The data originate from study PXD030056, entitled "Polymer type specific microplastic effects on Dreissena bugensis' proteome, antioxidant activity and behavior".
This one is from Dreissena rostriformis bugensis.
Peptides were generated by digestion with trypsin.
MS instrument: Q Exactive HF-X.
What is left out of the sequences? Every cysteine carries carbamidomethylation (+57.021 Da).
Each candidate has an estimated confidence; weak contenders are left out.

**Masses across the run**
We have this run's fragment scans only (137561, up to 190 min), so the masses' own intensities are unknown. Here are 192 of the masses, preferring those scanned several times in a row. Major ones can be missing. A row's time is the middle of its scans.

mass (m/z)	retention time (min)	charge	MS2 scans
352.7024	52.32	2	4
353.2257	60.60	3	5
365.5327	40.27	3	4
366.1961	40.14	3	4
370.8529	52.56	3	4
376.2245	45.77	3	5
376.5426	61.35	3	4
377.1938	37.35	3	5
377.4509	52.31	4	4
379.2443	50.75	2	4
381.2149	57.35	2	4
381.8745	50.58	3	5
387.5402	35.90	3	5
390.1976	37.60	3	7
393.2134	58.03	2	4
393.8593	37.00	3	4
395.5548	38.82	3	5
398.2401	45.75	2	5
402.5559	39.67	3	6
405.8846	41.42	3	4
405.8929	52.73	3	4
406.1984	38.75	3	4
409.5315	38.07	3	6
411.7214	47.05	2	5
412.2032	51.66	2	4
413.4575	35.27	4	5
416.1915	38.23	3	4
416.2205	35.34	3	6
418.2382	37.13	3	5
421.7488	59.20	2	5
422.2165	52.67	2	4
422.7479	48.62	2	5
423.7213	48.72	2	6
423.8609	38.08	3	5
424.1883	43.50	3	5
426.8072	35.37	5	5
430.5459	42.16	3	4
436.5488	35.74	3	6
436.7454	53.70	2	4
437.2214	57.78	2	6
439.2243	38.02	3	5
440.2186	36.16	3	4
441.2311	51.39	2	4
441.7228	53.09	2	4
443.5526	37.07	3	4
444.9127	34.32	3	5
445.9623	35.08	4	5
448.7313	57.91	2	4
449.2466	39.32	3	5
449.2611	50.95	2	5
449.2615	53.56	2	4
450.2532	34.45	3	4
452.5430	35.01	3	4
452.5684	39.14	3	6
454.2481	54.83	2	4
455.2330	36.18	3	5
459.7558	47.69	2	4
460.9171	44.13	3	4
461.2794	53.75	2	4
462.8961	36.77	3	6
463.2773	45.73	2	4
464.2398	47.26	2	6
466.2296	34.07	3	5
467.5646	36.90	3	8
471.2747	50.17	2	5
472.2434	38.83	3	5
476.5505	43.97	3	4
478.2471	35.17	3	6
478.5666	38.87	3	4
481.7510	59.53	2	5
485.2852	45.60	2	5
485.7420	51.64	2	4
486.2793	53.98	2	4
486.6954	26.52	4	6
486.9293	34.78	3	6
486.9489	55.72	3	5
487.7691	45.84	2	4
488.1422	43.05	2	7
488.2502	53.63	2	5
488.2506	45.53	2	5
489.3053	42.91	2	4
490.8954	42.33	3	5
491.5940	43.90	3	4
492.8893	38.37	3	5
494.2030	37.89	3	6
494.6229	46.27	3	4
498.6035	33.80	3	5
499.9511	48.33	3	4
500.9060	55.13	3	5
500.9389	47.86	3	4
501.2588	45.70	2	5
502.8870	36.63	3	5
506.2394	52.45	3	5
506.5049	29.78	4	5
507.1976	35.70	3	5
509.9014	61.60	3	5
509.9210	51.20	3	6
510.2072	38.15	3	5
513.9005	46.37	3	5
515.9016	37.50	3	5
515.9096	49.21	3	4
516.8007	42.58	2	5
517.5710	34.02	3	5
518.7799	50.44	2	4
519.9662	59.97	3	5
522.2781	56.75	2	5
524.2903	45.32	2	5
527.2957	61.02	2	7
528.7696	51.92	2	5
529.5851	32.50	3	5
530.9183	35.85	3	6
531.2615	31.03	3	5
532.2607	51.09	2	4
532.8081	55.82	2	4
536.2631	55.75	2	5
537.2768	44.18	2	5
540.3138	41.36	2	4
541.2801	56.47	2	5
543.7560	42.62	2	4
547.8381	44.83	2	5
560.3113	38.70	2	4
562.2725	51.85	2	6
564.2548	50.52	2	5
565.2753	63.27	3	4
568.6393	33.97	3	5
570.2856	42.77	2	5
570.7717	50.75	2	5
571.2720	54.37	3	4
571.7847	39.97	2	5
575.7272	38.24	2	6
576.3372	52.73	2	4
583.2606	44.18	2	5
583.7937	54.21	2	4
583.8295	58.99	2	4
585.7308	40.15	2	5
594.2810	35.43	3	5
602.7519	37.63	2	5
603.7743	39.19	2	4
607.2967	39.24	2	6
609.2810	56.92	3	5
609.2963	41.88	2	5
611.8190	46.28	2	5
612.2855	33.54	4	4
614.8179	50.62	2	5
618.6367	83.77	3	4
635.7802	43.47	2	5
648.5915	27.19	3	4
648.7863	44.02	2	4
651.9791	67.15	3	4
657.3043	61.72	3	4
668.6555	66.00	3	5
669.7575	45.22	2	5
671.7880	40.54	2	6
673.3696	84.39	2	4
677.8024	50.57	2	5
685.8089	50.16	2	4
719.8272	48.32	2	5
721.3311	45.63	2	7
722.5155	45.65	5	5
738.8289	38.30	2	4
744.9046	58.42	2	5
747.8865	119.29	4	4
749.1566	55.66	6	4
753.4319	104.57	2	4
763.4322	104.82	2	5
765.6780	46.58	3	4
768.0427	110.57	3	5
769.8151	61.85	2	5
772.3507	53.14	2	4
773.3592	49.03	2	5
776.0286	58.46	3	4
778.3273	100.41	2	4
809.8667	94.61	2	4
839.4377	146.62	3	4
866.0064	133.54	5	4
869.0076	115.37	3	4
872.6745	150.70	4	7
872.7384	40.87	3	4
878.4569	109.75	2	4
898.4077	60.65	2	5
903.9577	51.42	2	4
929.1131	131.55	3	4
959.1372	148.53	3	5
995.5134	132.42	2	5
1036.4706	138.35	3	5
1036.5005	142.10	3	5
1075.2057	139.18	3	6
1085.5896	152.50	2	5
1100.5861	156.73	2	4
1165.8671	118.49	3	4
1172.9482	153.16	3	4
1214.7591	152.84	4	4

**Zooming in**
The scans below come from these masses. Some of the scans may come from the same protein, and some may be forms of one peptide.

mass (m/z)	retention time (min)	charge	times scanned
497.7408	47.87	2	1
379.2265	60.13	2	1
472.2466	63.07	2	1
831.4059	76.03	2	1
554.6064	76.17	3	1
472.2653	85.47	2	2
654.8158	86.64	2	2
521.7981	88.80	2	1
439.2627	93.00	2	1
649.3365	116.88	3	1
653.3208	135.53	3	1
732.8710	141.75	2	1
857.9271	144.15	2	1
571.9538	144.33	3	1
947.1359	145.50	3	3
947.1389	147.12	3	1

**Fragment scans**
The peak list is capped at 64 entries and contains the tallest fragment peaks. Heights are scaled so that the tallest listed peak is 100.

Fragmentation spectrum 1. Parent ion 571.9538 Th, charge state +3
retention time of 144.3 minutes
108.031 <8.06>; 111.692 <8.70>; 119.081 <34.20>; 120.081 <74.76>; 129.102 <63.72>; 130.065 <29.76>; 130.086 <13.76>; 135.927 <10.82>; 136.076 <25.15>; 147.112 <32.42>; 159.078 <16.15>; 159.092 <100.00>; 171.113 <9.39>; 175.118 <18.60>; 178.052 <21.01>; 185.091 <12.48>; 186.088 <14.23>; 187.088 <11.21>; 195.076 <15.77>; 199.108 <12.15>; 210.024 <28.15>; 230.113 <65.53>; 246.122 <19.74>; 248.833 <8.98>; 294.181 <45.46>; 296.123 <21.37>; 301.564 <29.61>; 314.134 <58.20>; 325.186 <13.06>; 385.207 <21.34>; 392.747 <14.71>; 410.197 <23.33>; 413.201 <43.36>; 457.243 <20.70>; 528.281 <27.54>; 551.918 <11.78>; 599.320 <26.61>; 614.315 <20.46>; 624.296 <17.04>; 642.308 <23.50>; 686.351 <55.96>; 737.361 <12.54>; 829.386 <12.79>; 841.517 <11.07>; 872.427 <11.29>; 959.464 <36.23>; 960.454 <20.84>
Annotation: [(147.11, "y(1) +K"), (294.18, "y(2) +F"), (457.24, "y(3) +Y"), (528.28, "y(4) +A"), (599.32, "y(5) +A"), (686.35, "y(6) +S"), (872.43, "y(7) +W"), (959.46, "y(8) +S"), (230.11, "b(2) +TQ"), (642.31, "b(6)"), (129.10, "y(1)-H2O"), (130.09, "y(1)-NH3"), (624.30, "b(6)-H2O"), (614.32, "a(6)"), (159.08, "internal SA"), (171.11, "internal PT-CO"), (199.11, "internal PT"), (296.12, "internal PTD-H2O"), (314.13, "internal PTD"), (413.20, "internal PTDV"), (120.08, "Imm-F"), (136.08, "Imm-Y"), (159.09, "Imm-W")]
First choice: TQPTDVLSWSAAYFK
Probability correct: 0.99
Source protein: Ropporin-1-like protein (DPMN_000666, A0A9D4MIF9, Dreissena polymorpha)

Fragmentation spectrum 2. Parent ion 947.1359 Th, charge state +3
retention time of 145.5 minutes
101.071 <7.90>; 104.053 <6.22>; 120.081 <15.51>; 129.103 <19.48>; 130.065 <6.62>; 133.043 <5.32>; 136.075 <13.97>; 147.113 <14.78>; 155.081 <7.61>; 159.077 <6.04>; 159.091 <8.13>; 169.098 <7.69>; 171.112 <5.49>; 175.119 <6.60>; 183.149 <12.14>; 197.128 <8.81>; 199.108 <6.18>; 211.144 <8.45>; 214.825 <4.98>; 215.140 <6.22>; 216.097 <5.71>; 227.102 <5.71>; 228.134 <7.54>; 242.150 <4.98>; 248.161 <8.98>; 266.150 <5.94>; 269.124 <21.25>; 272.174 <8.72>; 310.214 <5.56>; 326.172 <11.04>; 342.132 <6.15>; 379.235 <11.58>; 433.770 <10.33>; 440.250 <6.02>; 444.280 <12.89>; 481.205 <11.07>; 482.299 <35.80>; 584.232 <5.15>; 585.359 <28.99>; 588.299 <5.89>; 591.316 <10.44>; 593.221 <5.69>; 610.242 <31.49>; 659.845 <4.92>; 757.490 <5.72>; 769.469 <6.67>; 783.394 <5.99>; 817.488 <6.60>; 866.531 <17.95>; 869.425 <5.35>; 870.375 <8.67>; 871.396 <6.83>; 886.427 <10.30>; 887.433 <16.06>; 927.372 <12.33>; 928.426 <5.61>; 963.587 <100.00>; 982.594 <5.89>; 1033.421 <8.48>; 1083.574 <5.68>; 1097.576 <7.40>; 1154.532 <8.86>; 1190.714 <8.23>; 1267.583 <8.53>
Annotation: [(147.11, "y(1) +K"), (585.36, "y(5)"), (866.53, "y(8) +PAL"), (433.77, "y(8)^2"), (963.59, "y(9) +P"), (482.30, "y(9)^2"), (1190.71, "y(11) +NI"), (155.08, "b(2) +PG"), (269.12, "b(3) +N"), (481.21, "b(5) +PD"), (610.24, "b(6) +E"), (1033.42, "b(9) +PYY"), (129.10, "y(1)-H2O"), (593.22, "b(6)-NH3"), (169.10, "internal PA"), (183.15, "internal IP-CO"), (199.11, "internal EP-CO"), (211.14, "internal IP"), (216.10, "internal SQ"), (227.10, "internal EP"), (228.13, "internal IN"), (242.15, "internal QI"), (266.15, "internal PPA"), (326.17, "internal LPD"), (379.24, "internal IPPA"), (591.32, "internal PPALPD"), (101.07, "Imm-Q"), (133.04, "Imm-C(cam)"), (136.08, "Imm-Y")]
First choice: PGNPDEPYYCSQQINIPPALPDILK
Probability correct: 0.99
Source protein: Ropporin-1-like protein (DPMN_000666, A0A9D4MIF9, Dreissena polymorpha)

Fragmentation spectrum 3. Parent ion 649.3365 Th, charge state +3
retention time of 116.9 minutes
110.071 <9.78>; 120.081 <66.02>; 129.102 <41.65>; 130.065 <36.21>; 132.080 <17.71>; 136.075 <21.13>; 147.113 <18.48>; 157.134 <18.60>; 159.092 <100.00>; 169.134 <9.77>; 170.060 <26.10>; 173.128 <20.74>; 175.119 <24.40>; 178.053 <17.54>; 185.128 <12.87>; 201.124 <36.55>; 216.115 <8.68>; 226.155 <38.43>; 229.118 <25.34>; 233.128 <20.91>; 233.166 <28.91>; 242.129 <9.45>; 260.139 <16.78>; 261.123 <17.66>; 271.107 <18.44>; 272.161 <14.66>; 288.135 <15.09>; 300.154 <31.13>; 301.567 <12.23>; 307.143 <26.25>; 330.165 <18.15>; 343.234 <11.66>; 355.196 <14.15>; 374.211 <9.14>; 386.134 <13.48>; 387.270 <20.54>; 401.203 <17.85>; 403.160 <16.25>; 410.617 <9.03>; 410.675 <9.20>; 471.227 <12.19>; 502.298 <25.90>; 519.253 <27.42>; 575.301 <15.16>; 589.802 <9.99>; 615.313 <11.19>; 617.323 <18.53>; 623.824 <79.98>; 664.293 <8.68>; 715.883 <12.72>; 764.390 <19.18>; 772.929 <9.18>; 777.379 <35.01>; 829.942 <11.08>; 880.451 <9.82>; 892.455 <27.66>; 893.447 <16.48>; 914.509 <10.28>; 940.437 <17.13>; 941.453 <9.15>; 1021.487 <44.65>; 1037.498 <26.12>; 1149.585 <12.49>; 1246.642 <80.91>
Annotation: [(175.12, "y(1) +R"), (387.27, "y(3) +LV"), (502.30, "y(4) +D"), (617.32, "y(5) +D"), (764.39, "y(6) +F"), (892.46, "y(7) +Q"), (1021.49, "y(8) +E"), (1149.59, "y(9) +K"), (575.30, "y(9)^2"), (1246.64, "y(10) +P"), (623.82, "y(10)^2"), (715.88, "y(12)^2 +AL"), (829.94, "y(14)^2 +DI"), (288.14, "b(2) +WT"), (403.16, "b(3) +D"), (615.31, "y(10)-NH3^2"), (260.14, "a(2)"), (157.13, "internal IA-CO"), (185.13, "internal IA"), (201.12, "internal DI-CO"), (226.16, "internal PK"), (229.12, "internal DI"), (300.15, "internal DIA"), (330.17, "internal TDI"), (355.20, "internal PKE"), (401.20, "internal TDIA"), (120.08, "Imm-F"), (159.09, "Imm-W")]
First choice: WTDIALPKEQFDDLVR
Probability correct: 0.99
Source protein: Ropporin-1-like protein (DPMN_000666, A0A9D4MIF9, Dreissena polymorpha)

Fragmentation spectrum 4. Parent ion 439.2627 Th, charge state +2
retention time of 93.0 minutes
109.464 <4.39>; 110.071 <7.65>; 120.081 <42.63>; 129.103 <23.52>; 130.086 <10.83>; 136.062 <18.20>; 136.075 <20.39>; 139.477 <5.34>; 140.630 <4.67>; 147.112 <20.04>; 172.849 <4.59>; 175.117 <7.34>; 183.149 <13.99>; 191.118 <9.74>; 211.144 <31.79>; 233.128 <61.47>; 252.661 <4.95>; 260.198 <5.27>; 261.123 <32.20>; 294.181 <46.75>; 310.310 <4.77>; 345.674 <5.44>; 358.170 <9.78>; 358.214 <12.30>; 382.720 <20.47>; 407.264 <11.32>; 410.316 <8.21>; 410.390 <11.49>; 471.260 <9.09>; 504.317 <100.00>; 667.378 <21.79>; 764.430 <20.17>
Annotation: [(147.11, "y(1) +K"), (294.18, "y(2) +F"), (407.26, "y(3) +L"), (504.32, "y(4) +P"), (252.66, "y(4)^2"), (667.38, "y(5) +Y"), (764.43, "y(6) +P"), (382.72, "y(6)^2"), (211.14, "b(2) +IP"), (471.26, "b(4) +YP"), (129.10, "y(1)-H2O"), (130.09, "y(1)-NH3"), (183.15, "a(2)"), (233.13, "internal PY-CO"), (261.12, "internal PY"), (358.21, "internal PLF"), (120.08, "Imm-F"), (136.08, "Imm-Y")]
First choice: IPYPLFK
Probability correct: 0.99
Source protein: Ropporin-1-like protein (DPMN_000666, A0A9D4MIF9, Dreissena polymorpha)

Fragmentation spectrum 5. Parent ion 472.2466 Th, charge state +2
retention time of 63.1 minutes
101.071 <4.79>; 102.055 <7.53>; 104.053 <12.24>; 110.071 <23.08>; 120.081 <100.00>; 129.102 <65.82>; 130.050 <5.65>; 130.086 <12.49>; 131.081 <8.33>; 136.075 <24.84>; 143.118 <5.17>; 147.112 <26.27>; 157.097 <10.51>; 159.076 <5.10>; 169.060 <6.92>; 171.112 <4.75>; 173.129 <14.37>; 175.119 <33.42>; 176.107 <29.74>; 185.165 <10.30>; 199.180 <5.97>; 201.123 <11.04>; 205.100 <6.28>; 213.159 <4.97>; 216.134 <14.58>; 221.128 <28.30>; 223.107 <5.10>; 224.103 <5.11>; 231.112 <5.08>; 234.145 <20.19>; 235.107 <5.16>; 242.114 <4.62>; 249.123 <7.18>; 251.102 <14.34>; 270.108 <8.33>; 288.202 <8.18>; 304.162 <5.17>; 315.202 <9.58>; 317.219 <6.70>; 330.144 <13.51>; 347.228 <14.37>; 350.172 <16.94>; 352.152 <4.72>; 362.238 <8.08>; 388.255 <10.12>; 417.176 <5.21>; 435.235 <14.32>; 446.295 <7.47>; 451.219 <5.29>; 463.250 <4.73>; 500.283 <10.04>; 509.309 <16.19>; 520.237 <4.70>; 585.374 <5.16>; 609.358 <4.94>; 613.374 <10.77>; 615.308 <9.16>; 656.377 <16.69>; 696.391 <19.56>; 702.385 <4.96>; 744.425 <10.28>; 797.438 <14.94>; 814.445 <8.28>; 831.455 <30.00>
Annotation: [(147.11, "y(1) +K"), (362.24, "y(3) +SK"), (509.31, "y(4) +F"), (656.38, "y(5) +F"), (814.45, "y(7) +GT"), (130.05, "b(1) +[Acetyl]-S"), (129.10, "y(1)-H2O"), (130.09, "y(1)-NH3"), (169.06, "b(2)-H2O"), (270.11, "b(3)-H2O"), (417.18, "b(4)-H2O"), (102.06, "a(1)"), (159.08, "a(2)"), (120.08, "Imm-F")]
First choice: [Acetyl]-SGTFFSKK
Probability correct: 0.95
Source protein: Sepiapterin reductase (DPMN_057868, A0A9D4C118, Dreissena polymorpha)

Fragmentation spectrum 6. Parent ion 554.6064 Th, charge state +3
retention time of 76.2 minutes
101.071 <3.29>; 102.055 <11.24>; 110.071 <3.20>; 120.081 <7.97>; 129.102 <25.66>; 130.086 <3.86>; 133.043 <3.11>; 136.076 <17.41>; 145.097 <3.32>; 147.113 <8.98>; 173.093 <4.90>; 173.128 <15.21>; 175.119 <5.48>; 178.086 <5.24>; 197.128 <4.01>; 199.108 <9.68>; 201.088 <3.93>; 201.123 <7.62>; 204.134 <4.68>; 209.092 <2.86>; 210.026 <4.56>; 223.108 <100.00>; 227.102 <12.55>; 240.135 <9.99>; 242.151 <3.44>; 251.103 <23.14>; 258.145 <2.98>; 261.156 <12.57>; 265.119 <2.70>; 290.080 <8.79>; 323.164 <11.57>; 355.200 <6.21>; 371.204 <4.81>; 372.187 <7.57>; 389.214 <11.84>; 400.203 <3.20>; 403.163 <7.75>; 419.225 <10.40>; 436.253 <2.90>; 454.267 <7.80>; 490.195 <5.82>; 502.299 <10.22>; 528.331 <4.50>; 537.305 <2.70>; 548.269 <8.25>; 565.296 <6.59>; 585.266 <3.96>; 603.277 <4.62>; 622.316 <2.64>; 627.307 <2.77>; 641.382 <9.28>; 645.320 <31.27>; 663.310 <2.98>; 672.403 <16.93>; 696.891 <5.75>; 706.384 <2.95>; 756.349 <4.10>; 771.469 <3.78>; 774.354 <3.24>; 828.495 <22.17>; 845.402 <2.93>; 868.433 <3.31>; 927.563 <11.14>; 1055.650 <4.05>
Annotation: [(147.11, "y(1) +K"), (419.23, "y(5)"), (548.27, "y(6) +E"), (645.32, "y(7) +P"), (323.16, "y(7)^2"), (845.40, "y(9) +AE"), (201.12, "b(2) +TV"), (490.20, "b(4) +CE"), (603.28, "b(5) +I"), (129.10, "y(1)-H2O"), (130.09, "y(1)-NH3"), (173.09, "y(4)-NH3^2"), (627.31, "y(7)-H2O"), (756.35, "y(8)-H2O"), (585.27, "b(5)-H2O"), (173.13, "a(2)"), (403.16, "internal CEI"), (102.06, "Imm-E"), (133.04, "Imm-C(cam)")]
First choice: TVCEILTAEPEGGSAK
Probability correct: 0.99
Source protein: Ropporin-1-like protein (DPMN_000666, A0A9D4MIF9, Dreissena polymorpha)
Further peaks fit a co-eluting peptide: SYEPEKVGVGLIQGGK (3+), giving y(2) 204.13, b(2) 251.10, y(3) 261.16, y(4) 389.21, y(5) 502.30, y(7) 672.40, y(8) 771.47, y(9) 828.50, y(10) 927.56, y(11) 1055.65

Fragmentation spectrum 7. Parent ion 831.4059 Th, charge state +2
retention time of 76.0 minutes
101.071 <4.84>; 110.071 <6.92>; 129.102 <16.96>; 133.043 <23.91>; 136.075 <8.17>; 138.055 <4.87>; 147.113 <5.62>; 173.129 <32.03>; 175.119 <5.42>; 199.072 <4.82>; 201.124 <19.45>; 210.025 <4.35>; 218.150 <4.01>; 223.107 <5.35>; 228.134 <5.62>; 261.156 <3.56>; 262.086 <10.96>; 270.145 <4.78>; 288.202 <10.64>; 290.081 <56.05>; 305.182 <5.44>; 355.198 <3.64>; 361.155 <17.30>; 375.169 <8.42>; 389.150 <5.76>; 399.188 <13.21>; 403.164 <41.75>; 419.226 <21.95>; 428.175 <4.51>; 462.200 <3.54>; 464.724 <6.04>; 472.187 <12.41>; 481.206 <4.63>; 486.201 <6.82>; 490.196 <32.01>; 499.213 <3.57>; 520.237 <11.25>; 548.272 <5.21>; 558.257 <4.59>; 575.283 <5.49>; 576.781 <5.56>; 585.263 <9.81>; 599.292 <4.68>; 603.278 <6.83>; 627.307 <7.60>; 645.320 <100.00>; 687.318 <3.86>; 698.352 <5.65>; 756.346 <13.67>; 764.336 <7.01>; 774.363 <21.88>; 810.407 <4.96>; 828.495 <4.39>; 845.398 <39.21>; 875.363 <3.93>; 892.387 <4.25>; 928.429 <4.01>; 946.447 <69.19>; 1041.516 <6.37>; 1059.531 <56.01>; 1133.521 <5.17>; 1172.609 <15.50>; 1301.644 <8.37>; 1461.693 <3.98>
The same neutral mass as scan 6, at another charge and at about the same time. Recurring here: scan 6's b(2), b(4), b(5), y(1), y(5), y(6), y(7) and y(9).
Annotation: [(147.11, "y(1) +K"), (218.15, "y(2) +A"), (305.18, "y(3) +S"), (419.23, "y(5) +GG"), (548.27, "y(6) +E"), (645.32, "y(7) +P"), (774.36, "y(8) +E"), (845.40, "y(9) +A"), (946.45, "y(10) +T"), (1059.53, "y(11) +L"), (1172.61, "y(12) +I"), (1301.64, "y(13) +E"), (1461.69, "y(14) +C"), (201.12, "b(2) +TV"), (361.16, "b(3) +C"), (490.20, "b(4) +E"), (603.28, "b(5) +I"), (129.10, "y(1)-H2O"), (627.31, "y(7)-H2O"), (756.35, "y(8)-H2O"), (928.43, "y(10)-H2O"), (464.72, "y(10)-H2O^2"), (1041.52, "y(11)-H2O"), (472.19, "b(4)-H2O"), (585.26, "b(5)-H2O"), (698.35, "b(6)-H2O"), (173.13, "a(2)"), (462.20, "a(4)"), (575.28, "a(5)"), (262.09, "internal CE-CO"), (290.08, "internal CE"), (389.15, "internal VCE"), (399.19, "internal TAEP"), (403.16, "internal CEI"), (428.18, "internal PEGGS"), (499.21, "internal PEGGSA"), (133.04, "Imm-C(cam)")]
First choice: TVCEILTAEPEGGSAK
Probability correct: 0.99
Source protein: Ropporin-1-like protein (DPMN_000666, A0A9D4MIF9, Dreissena polymorpha)

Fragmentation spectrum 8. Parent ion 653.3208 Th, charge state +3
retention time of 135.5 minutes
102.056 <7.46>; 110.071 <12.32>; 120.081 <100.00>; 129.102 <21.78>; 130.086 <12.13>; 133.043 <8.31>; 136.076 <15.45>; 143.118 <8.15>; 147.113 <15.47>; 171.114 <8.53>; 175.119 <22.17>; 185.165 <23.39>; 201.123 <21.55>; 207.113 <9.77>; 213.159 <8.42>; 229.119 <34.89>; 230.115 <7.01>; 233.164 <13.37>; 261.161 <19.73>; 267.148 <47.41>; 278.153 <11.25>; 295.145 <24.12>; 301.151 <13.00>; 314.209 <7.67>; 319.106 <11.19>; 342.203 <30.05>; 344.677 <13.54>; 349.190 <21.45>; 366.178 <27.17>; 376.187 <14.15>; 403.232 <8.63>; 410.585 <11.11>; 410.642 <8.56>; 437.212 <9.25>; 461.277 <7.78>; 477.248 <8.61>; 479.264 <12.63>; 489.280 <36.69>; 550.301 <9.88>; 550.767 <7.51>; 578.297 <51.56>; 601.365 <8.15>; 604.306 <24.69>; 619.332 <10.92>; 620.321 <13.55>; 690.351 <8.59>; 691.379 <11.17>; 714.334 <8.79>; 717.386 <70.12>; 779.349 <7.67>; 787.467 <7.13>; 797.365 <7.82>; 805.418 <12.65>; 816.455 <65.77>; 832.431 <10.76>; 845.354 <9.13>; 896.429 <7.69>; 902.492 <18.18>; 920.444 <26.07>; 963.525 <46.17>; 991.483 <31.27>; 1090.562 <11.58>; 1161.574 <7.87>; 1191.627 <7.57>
Annotation: [(147.11, "y(1) +K"), (278.15, "y(2) +M"), (349.19, "y(3) +A"), (477.25, "y(4) +Q"), (578.30, "y(5) +T"), (691.38, "y(6) +I"), (805.42, "y(7) +N"), (920.44, "y(8) +D"), (991.48, "y(9) +A"), (1090.56, "y(10) +V"), (1161.57, "y(11) +A"), (295.15, "b(2) +FF"), (366.18, "b(3) +A"), (479.26, "b(4) +L"), (550.30, "b(5) +A"), (797.37, "b(7) +CS"), (129.10, "y(1)-H2O"), (130.09, "y(1)-NH3"), (779.35, "b(7)-H2O"), (267.15, "a(2)"), (301.15, "internal TQA"), (319.11, "internal ACS"), (403.23, "internal FALA"), (120.08, "Imm-F"), (133.04, "Imm-C(cam)")]
First choice: FFALACSAVADNITQAMK
Probability correct: 0.99
Source protein: Ropporin-1-like protein (DPMN_000666, A0A9D4MIF9, Dreissena polymorpha)

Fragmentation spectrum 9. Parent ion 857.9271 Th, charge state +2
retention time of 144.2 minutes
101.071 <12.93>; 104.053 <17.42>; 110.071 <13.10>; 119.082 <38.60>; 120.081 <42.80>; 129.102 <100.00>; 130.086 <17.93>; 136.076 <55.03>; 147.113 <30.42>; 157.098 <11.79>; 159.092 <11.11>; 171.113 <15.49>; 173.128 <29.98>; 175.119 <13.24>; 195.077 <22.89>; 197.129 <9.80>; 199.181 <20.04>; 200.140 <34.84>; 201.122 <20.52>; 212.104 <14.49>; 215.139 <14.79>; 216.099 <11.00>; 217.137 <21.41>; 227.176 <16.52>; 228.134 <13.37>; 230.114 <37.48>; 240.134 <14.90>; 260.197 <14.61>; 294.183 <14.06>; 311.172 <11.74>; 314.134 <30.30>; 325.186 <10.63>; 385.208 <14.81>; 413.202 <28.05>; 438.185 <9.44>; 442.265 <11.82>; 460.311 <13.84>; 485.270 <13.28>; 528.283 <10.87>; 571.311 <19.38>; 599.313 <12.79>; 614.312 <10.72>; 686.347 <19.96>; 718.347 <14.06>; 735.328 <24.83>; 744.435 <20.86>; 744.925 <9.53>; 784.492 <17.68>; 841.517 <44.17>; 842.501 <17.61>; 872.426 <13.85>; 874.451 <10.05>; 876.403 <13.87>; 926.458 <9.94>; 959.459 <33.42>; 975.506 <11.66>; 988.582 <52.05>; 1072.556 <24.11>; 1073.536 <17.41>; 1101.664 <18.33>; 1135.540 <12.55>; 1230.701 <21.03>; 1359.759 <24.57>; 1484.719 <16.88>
Annotation: [(147.11, "y(1) +K"), (294.18, "y(2) +F"), (528.28, "y(4) +AY"), (599.31, "y(5) +A"), (686.35, "y(6) +S"), (872.43, "y(7) +W"), (959.46, "y(8) +S"), (1072.56, "y(9) +L"), (1484.72, "y(13)"), (230.11, "b(2) +TQ"), (129.10, "y(1)-H2O"), (130.09, "y(1)-NH3"), (212.10, "b(2)-H2O"), (314.13, "internal PTD"), (413.20, "internal PTDV"), (101.07, "Imm-Q"), (120.08, "Imm-F"), (136.08, "Imm-Y"), (159.09, "Imm-W")]
First choice: TQPTDVLSWSAAYFK picked at isotope +1
Probability correct: 0.99
Source protein: Ropporin-1-like protein (DPMN_000666, A0A9D4MIF9, Dreissena polymorpha)

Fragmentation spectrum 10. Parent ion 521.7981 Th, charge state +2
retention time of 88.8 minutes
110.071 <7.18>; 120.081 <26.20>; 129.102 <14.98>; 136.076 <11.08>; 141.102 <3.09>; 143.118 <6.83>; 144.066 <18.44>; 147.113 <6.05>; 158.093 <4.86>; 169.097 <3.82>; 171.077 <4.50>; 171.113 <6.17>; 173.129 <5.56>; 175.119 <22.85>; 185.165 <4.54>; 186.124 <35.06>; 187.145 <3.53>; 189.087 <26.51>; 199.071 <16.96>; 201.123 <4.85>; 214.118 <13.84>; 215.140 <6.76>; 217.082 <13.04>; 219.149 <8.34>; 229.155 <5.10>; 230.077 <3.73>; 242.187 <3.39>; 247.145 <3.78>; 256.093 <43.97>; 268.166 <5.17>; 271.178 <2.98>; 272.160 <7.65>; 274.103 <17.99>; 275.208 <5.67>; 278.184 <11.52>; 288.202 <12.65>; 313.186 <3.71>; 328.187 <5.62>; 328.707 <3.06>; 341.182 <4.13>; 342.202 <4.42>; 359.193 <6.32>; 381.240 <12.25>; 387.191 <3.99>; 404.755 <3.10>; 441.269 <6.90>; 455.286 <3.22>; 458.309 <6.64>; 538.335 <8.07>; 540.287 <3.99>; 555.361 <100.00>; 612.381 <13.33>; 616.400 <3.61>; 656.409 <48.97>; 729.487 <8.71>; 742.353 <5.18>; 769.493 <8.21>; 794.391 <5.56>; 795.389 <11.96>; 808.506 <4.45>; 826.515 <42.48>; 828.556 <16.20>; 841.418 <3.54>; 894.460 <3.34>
Annotation: [(175.12, "y(1) +R"), (288.20, "y(2) +L"), (458.31, "y(4) +GL"), (555.36, "y(5) +P"), (278.18, "y(5)^2"), (656.41, "y(6) +T"), (328.71, "y(6)^2"), (769.49, "y(7) +L"), (826.52, "y(8) +G"), (217.08, "b(2) +DT"), (274.10, "b(3) +G"), (387.19, "b(4) +L"), (158.09, "y(1)-NH3"), (271.18, "y(2)-NH3"), (538.34, "y(5)-NH3"), (808.51, "y(8)-H2O"), (404.76, "y(8)-H2O^2"), (199.07, "b(2)-H2O"), (256.09, "b(3)-H2O"), (189.09, "a(2)"), (359.19, "a(4)"), (143.12, "internal GL-CO"), (171.11, "internal GL"), (187.15, "internal LT-CO"), (215.14, "internal LT"), (268.17, "internal PGL"), (272.16, "internal TGL")]
First choice: DTGLTPGLLR
Probability correct: 0.99
Source protein: Ropporin-1-like protein (DPMN_000666, A0A9D4MIF9, Dreissena polymorpha)

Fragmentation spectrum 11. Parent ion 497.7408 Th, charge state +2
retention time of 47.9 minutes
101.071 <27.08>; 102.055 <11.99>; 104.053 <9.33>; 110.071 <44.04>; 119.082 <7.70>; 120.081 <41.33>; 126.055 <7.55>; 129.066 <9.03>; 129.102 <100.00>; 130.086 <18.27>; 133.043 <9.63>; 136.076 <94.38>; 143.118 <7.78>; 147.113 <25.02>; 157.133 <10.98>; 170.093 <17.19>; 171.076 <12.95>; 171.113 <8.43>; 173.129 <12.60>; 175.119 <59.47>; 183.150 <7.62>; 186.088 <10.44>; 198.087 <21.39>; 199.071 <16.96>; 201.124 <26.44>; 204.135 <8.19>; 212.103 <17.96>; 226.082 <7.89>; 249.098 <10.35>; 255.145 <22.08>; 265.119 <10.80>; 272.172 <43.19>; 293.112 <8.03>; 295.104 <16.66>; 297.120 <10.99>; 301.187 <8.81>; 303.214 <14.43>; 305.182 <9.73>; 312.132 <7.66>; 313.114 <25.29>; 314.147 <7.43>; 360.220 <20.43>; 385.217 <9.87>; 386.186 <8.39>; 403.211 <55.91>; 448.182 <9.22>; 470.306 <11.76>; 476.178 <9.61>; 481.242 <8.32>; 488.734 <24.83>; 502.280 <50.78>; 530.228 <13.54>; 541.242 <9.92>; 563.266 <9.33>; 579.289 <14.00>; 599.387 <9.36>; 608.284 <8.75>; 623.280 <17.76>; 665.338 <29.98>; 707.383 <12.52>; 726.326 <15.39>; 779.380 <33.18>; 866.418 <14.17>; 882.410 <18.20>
Annotation: [(175.12, "y(1) +R"), (272.17, "y(2) +P"), (403.21, "y(3) +M"), (502.28, "y(4) +V"), (665.34, "y(5) +Y"), (779.38, "y(6) +N"), (866.42, "y(7) +S"), (255.15, "y(2)-NH3"), (386.19, "y(3)-NH3"), (198.09, "b(2)-H2O"), (199.07, "b(2)-NH3"), (312.13, "b(3)-H2O"), (313.11, "b(3)-NH3"), (476.18, "b(4)-NH3"), (101.07, "a(1)"), (488.73, "precursor-H2O^2"), (104.05, "Imm-M"), (136.08, "Imm-Y")]
First choice: QSNYVMPR
Probability correct: 0.99
Source protein: Ropporin-1-like protein (DPMN_000666, A0A9D4MIF9, Dreissena polymorpha)

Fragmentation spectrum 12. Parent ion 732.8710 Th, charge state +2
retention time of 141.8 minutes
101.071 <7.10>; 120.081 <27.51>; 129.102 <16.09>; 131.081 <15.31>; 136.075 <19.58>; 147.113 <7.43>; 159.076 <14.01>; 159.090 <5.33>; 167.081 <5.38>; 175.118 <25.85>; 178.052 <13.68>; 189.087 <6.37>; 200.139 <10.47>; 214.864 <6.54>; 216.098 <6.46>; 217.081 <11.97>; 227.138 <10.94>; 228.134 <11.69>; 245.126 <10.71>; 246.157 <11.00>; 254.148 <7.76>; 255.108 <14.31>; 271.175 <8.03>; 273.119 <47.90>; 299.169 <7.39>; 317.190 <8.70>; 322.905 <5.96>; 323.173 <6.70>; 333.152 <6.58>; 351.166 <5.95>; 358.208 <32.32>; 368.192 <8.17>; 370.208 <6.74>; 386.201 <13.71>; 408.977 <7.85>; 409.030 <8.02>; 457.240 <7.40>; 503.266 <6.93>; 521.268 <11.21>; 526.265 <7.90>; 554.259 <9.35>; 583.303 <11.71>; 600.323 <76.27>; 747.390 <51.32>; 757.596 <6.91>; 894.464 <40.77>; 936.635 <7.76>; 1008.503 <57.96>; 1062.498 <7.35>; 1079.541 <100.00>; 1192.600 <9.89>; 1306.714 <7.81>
Annotation: [(175.12, "y(1) +R"), (246.16, "y(2) +A"), (317.19, "y(3) +A"), (503.27, "y(4) +W"), (600.32, "y(5) +P"), (747.39, "y(6) +F"), (894.46, "y(7) +F"), (1008.50, "y(8) +N"), (1079.54, "y(9) +A"), (159.08, "b(2) +SA"), (216.10, "b(3) +G"), (273.12, "b(4) +G"), (386.20, "b(5) +I"), (457.24, "b(6) +A"), (583.30, "y(5)-NH3"), (1062.50, "y(9)-NH3"), (255.11, "b(4)-H2O"), (368.19, "b(5)-H2O"), (554.26, "b(7)-NH3"), (131.08, "a(2)"), (245.13, "a(4)"), (358.21, "a(5)"), (228.13, "internal GGI"), (299.17, "internal IAN"), (120.08, "Imm-F"), (159.09, "Imm-W")]
First choice: SAGGIANFFPWAAR
Probability correct: 0.99
Source protein: Cytochrome P450 (DPMN_074227, A0A9D4BLG3, Dreissena polymorpha)

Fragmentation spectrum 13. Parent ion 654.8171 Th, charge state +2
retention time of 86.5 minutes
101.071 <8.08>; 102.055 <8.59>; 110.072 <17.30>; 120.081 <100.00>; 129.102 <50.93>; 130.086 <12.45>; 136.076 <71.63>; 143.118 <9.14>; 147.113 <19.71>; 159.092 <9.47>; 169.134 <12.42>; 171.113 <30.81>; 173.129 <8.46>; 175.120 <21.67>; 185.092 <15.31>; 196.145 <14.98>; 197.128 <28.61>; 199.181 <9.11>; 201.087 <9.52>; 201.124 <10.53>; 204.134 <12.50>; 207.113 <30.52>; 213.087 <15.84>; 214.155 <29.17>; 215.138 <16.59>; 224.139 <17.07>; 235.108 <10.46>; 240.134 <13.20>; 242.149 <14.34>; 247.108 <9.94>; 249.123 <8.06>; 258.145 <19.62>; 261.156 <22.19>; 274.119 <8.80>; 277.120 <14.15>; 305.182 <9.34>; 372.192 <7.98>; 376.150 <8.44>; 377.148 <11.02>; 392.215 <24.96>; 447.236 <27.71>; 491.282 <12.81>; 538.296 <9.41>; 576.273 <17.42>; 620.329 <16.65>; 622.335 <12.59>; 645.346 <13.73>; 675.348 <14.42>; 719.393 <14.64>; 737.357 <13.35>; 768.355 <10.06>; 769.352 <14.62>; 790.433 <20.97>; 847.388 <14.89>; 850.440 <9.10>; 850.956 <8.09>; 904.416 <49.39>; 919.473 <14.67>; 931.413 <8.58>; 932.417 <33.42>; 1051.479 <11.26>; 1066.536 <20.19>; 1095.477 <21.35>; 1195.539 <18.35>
Annotation: [(147.11, "y(1) +K"), (261.16, "y(2) +N"), (447.24, "y(3) +W"), (576.27, "y(4) +E"), (675.35, "y(5) +V"), (847.39, "y(7) +GD"), (904.42, "y(8) +G"), (1051.48, "y(9) +F"), (1195.54, "y(11) +GS"), (171.11, "b(2) +IG"), (258.15, "b(3) +S"), (129.10, "y(1)-H2O"), (130.09, "y(1)-NH3"), (240.13, "b(3)-H2O"), (143.12, "a(2)"), (377.15, "internal FGGD"), (102.06, "Imm-E"), (120.08, "Imm-F"), (159.09, "Imm-W")]
First choice: IGSFGGDVEWNK
Probability correct: 0.99
Source protein: Ropporin-1-like protein (DPMN_000666, A0A9D4MIF9, Dreissena polymorpha)

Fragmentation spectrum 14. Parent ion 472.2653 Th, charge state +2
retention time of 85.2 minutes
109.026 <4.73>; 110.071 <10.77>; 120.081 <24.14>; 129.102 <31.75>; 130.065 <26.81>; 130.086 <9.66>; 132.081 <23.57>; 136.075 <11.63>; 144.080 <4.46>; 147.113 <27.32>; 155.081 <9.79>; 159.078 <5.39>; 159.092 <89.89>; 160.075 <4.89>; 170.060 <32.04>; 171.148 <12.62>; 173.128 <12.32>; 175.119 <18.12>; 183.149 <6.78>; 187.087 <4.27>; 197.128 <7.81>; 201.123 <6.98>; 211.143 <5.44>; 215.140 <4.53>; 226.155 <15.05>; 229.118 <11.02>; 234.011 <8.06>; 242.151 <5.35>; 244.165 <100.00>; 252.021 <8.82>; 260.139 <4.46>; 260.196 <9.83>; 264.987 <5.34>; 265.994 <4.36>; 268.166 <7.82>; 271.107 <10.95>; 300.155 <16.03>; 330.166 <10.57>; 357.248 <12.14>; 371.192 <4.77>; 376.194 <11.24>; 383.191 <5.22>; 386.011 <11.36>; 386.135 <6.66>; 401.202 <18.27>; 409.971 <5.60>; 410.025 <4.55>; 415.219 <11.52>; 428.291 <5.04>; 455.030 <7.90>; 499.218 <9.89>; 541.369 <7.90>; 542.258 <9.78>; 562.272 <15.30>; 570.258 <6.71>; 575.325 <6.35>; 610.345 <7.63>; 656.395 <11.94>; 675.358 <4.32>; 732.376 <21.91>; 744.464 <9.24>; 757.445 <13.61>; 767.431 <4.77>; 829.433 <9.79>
Annotation: [(147.11, "y(1) +K"), (244.17, "y(2) +P"), (357.25, "y(3) +L"), (428.29, "y(4) +A"), (541.37, "y(5) +I"), (656.40, "y(6) +D"), (757.45, "y(7) +T"), (129.10, "y(1)-H2O"), (130.09, "y(1)-NH3"), (226.16, "y(2)-H2O"), (260.14, "a(2)"), (300.16, "internal DIA"), (330.17, "internal TDI"), (401.20, "internal TDIA"), (159.09, "Imm-W")]
First choice: WTDIALPK
Probability correct: 0.99
Source protein: Ropporin-1-like protein (DPMN_000666, A0A9D4MIF9, Dreissena polymorpha)

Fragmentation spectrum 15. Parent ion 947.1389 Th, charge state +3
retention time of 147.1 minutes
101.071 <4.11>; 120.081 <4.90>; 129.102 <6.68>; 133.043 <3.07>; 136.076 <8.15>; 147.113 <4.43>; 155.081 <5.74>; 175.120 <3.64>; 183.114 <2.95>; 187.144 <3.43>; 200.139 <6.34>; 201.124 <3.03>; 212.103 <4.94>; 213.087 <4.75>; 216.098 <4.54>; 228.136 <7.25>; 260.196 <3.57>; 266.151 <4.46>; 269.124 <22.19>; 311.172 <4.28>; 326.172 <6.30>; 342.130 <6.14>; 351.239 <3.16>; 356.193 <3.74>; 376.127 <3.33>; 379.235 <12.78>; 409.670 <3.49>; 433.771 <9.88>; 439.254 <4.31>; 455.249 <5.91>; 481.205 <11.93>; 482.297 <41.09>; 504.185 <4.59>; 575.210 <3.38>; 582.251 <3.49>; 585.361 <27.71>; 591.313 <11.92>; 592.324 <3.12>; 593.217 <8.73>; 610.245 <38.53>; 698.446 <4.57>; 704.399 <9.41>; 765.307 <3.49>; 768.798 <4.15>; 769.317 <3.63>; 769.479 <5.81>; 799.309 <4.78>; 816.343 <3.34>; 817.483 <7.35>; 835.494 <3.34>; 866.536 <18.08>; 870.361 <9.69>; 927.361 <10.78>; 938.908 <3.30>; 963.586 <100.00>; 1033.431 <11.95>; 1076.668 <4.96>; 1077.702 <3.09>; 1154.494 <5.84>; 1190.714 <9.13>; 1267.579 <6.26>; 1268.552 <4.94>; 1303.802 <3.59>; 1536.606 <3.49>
The same precursor as scan 2, but 2 min later. The peaks in common include that scan's b(9), y(1), y(5), y(8), y(8)^2, y(9), y(9)^2 and y(11).
Annotation: [(147.11, "y(1) +K"), (260.20, "y(2) +L"), (187.14, "y(3)^2 +I"), (585.36, "y(5) +PD"), (698.45, "y(6) +L"), (769.48, "y(7) +A"), (866.54, "y(8) +P"), (433.77, "y(8)^2"), (963.59, "y(9) +P"), (482.30, "y(9)^2"), (1076.67, "y(10) +I"), (1190.71, "y(11) +N"), (1303.80, "y(12) +I"), (155.08, "b(2) +PG"), (269.12, "b(3) +N"), (481.21, "b(5) +PD"), (610.25, "b(6) +E"), (870.36, "b(8) +PY"), (1033.43, "b(9) +Y"), (1536.61, "b(13)"), (129.10, "y(1)-H2O"), (593.22, "b(6)-NH3"), (582.25, "a(6)"), (200.14, "internal IN-CO"), (212.10, "internal NP"), (213.09, "internal PD"), (216.10, "internal SQ"), (228.14, "internal IN"), (266.15, "internal PPA"), (326.17, "internal LPD"), (342.13, "internal PDE"), (356.19, "internal QIN"), (376.13, "internal CSQ"), (379.24, "internal IPPA"), (439.25, "internal LPDI"), (504.19, "internal CSQQ"), (591.31, "internal PPALPD"), (765.31, "internal PDEPYY"), (799.31, "internal PYYCSQ"), (101.07, "Imm-Q"), (133.04, "Imm-C(cam)"), (136.08, "Imm-Y")]
First choice: PGNPDEPYYCSQQINIPPALPDILK
Probability correct: 0.99
Source protein: Ropporin-1-like protein (DPMN_000666, A0A9D4MIF9, Dreissena polymorpha)

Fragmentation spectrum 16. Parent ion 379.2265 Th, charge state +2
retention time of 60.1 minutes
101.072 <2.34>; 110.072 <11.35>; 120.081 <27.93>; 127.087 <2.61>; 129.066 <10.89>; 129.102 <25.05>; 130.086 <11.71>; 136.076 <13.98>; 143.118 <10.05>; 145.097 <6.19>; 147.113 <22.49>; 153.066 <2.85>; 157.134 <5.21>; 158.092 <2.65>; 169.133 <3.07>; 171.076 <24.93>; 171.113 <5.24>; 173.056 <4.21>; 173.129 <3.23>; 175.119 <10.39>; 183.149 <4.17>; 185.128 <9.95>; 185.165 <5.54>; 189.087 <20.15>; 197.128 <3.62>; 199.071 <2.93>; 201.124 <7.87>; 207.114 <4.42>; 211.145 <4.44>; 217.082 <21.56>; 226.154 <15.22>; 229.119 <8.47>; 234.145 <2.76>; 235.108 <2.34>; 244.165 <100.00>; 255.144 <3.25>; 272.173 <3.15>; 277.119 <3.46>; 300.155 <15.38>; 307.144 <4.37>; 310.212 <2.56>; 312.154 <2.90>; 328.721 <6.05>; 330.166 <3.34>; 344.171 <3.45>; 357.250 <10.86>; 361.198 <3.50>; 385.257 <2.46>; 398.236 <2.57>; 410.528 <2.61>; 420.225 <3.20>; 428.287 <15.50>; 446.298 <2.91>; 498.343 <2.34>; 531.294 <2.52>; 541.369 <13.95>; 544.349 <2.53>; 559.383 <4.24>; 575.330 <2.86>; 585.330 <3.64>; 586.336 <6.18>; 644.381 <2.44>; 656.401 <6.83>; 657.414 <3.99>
Relative to scan 14, the neutral mass is about 186.08 Da lighter. Recurring here: that scan's y(1), y(2), y(3), y(4), y(5) and y(6).
Annotation: [(147.11, "y(1) +K"), (244.17, "y(2) +P"), (357.25, "y(3) +L"), (428.29, "y(4) +A"), (541.37, "y(5) +I"), (656.40, "y(6) +D"), (217.08, "b(2) +TD"), (330.17, "b(3) +I"), (129.10, "y(1)-H2O"), (130.09, "y(1)-NH3"), (226.15, "y(2)-H2O"), (199.07, "b(2)-H2O"), (312.15, "b(3)-H2O"), (189.09, "a(2)"), (157.13, "internal IA-CO"), (183.15, "internal LP-CO"), (185.13, "internal IA"), (201.12, "internal DI-CO"), (211.15, "internal LP"), (229.12, "internal DI"), (300.16, "internal DIA")]
First choice: TDIALPK
Probability correct: 0.95
Source protein: Ropporin-1-like protein (DPMN_000666, A0A9D4MIF9, Dreissena polymorpha)

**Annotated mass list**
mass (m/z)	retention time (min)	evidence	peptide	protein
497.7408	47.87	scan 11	QSNYVMPR	Ropporin-1-like protein (A0A9D4MIF9)
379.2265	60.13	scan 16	TDIALPK	Ropporin-1-like protein (A0A9D4MIF9)
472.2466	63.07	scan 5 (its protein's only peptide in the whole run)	[Acetyl]-SGTFFSKK	Sepiapterin reductase (A0A9D4C118) (rests on one peptide)
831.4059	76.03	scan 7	TVCEILTAEPEGGSAK	Ropporin-1-like protein (A0A9D4MIF9)
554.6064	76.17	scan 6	TVCEILTAEPEGGSAK	Ropporin-1-like protein (A0A9D4MIF9)
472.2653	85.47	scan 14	WTDIALPK	Ropporin-1-like protein (A0A9D4MIF9)
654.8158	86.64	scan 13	IGSFGGDVEWNK	Ropporin-1-like protein (A0A9D4MIF9)
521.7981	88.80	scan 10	DTGLTPGLLR	Ropporin-1-like protein (A0A9D4MIF9)
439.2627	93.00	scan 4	IPYPLFK	Ropporin-1-like protein (A0A9D4MIF9)
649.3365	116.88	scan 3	WTDIALPKEQFDDLVR	Ropporin-1-like protein (A0A9D4MIF9)
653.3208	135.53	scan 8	FFALACSAVADNITQAMK	Ropporin-1-like protein (A0A9D4MIF9)
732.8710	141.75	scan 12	SAGGIANFFPWAAR	Cytochrome P450 (A0A9D4BLG3)
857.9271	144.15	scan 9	TQPTDVLSWSAAYFK picked at isotope +1	Ropporin-1-like protein (A0A9D4MIF9)
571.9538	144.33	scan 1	TQPTDVLSWSAAYFK	Ropporin-1-like protein (A0A9D4MIF9)
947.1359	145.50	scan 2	PGNPDEPYYCSQQINIPPALPDILK	Ropporin-1-like protein (A0A9D4MIF9)
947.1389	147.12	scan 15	PGNPDEPYYCSQQINIPPALPDILK	Ropporin-1-like protein (A0A9D4MIF9)

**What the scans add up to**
- Scans 1, 2, 3, 4, 6, 7, 8, 9, 10, 11, 13, 14, 15 and 16: 11 peptides of Ropporin-1-like protein (DPMN_000666, A0A9D4MIF9, Dreissena polymorpha). These scans cover residues 2-26, 35-49, 73-82, 103-171 and 203-210 of its 223 residues.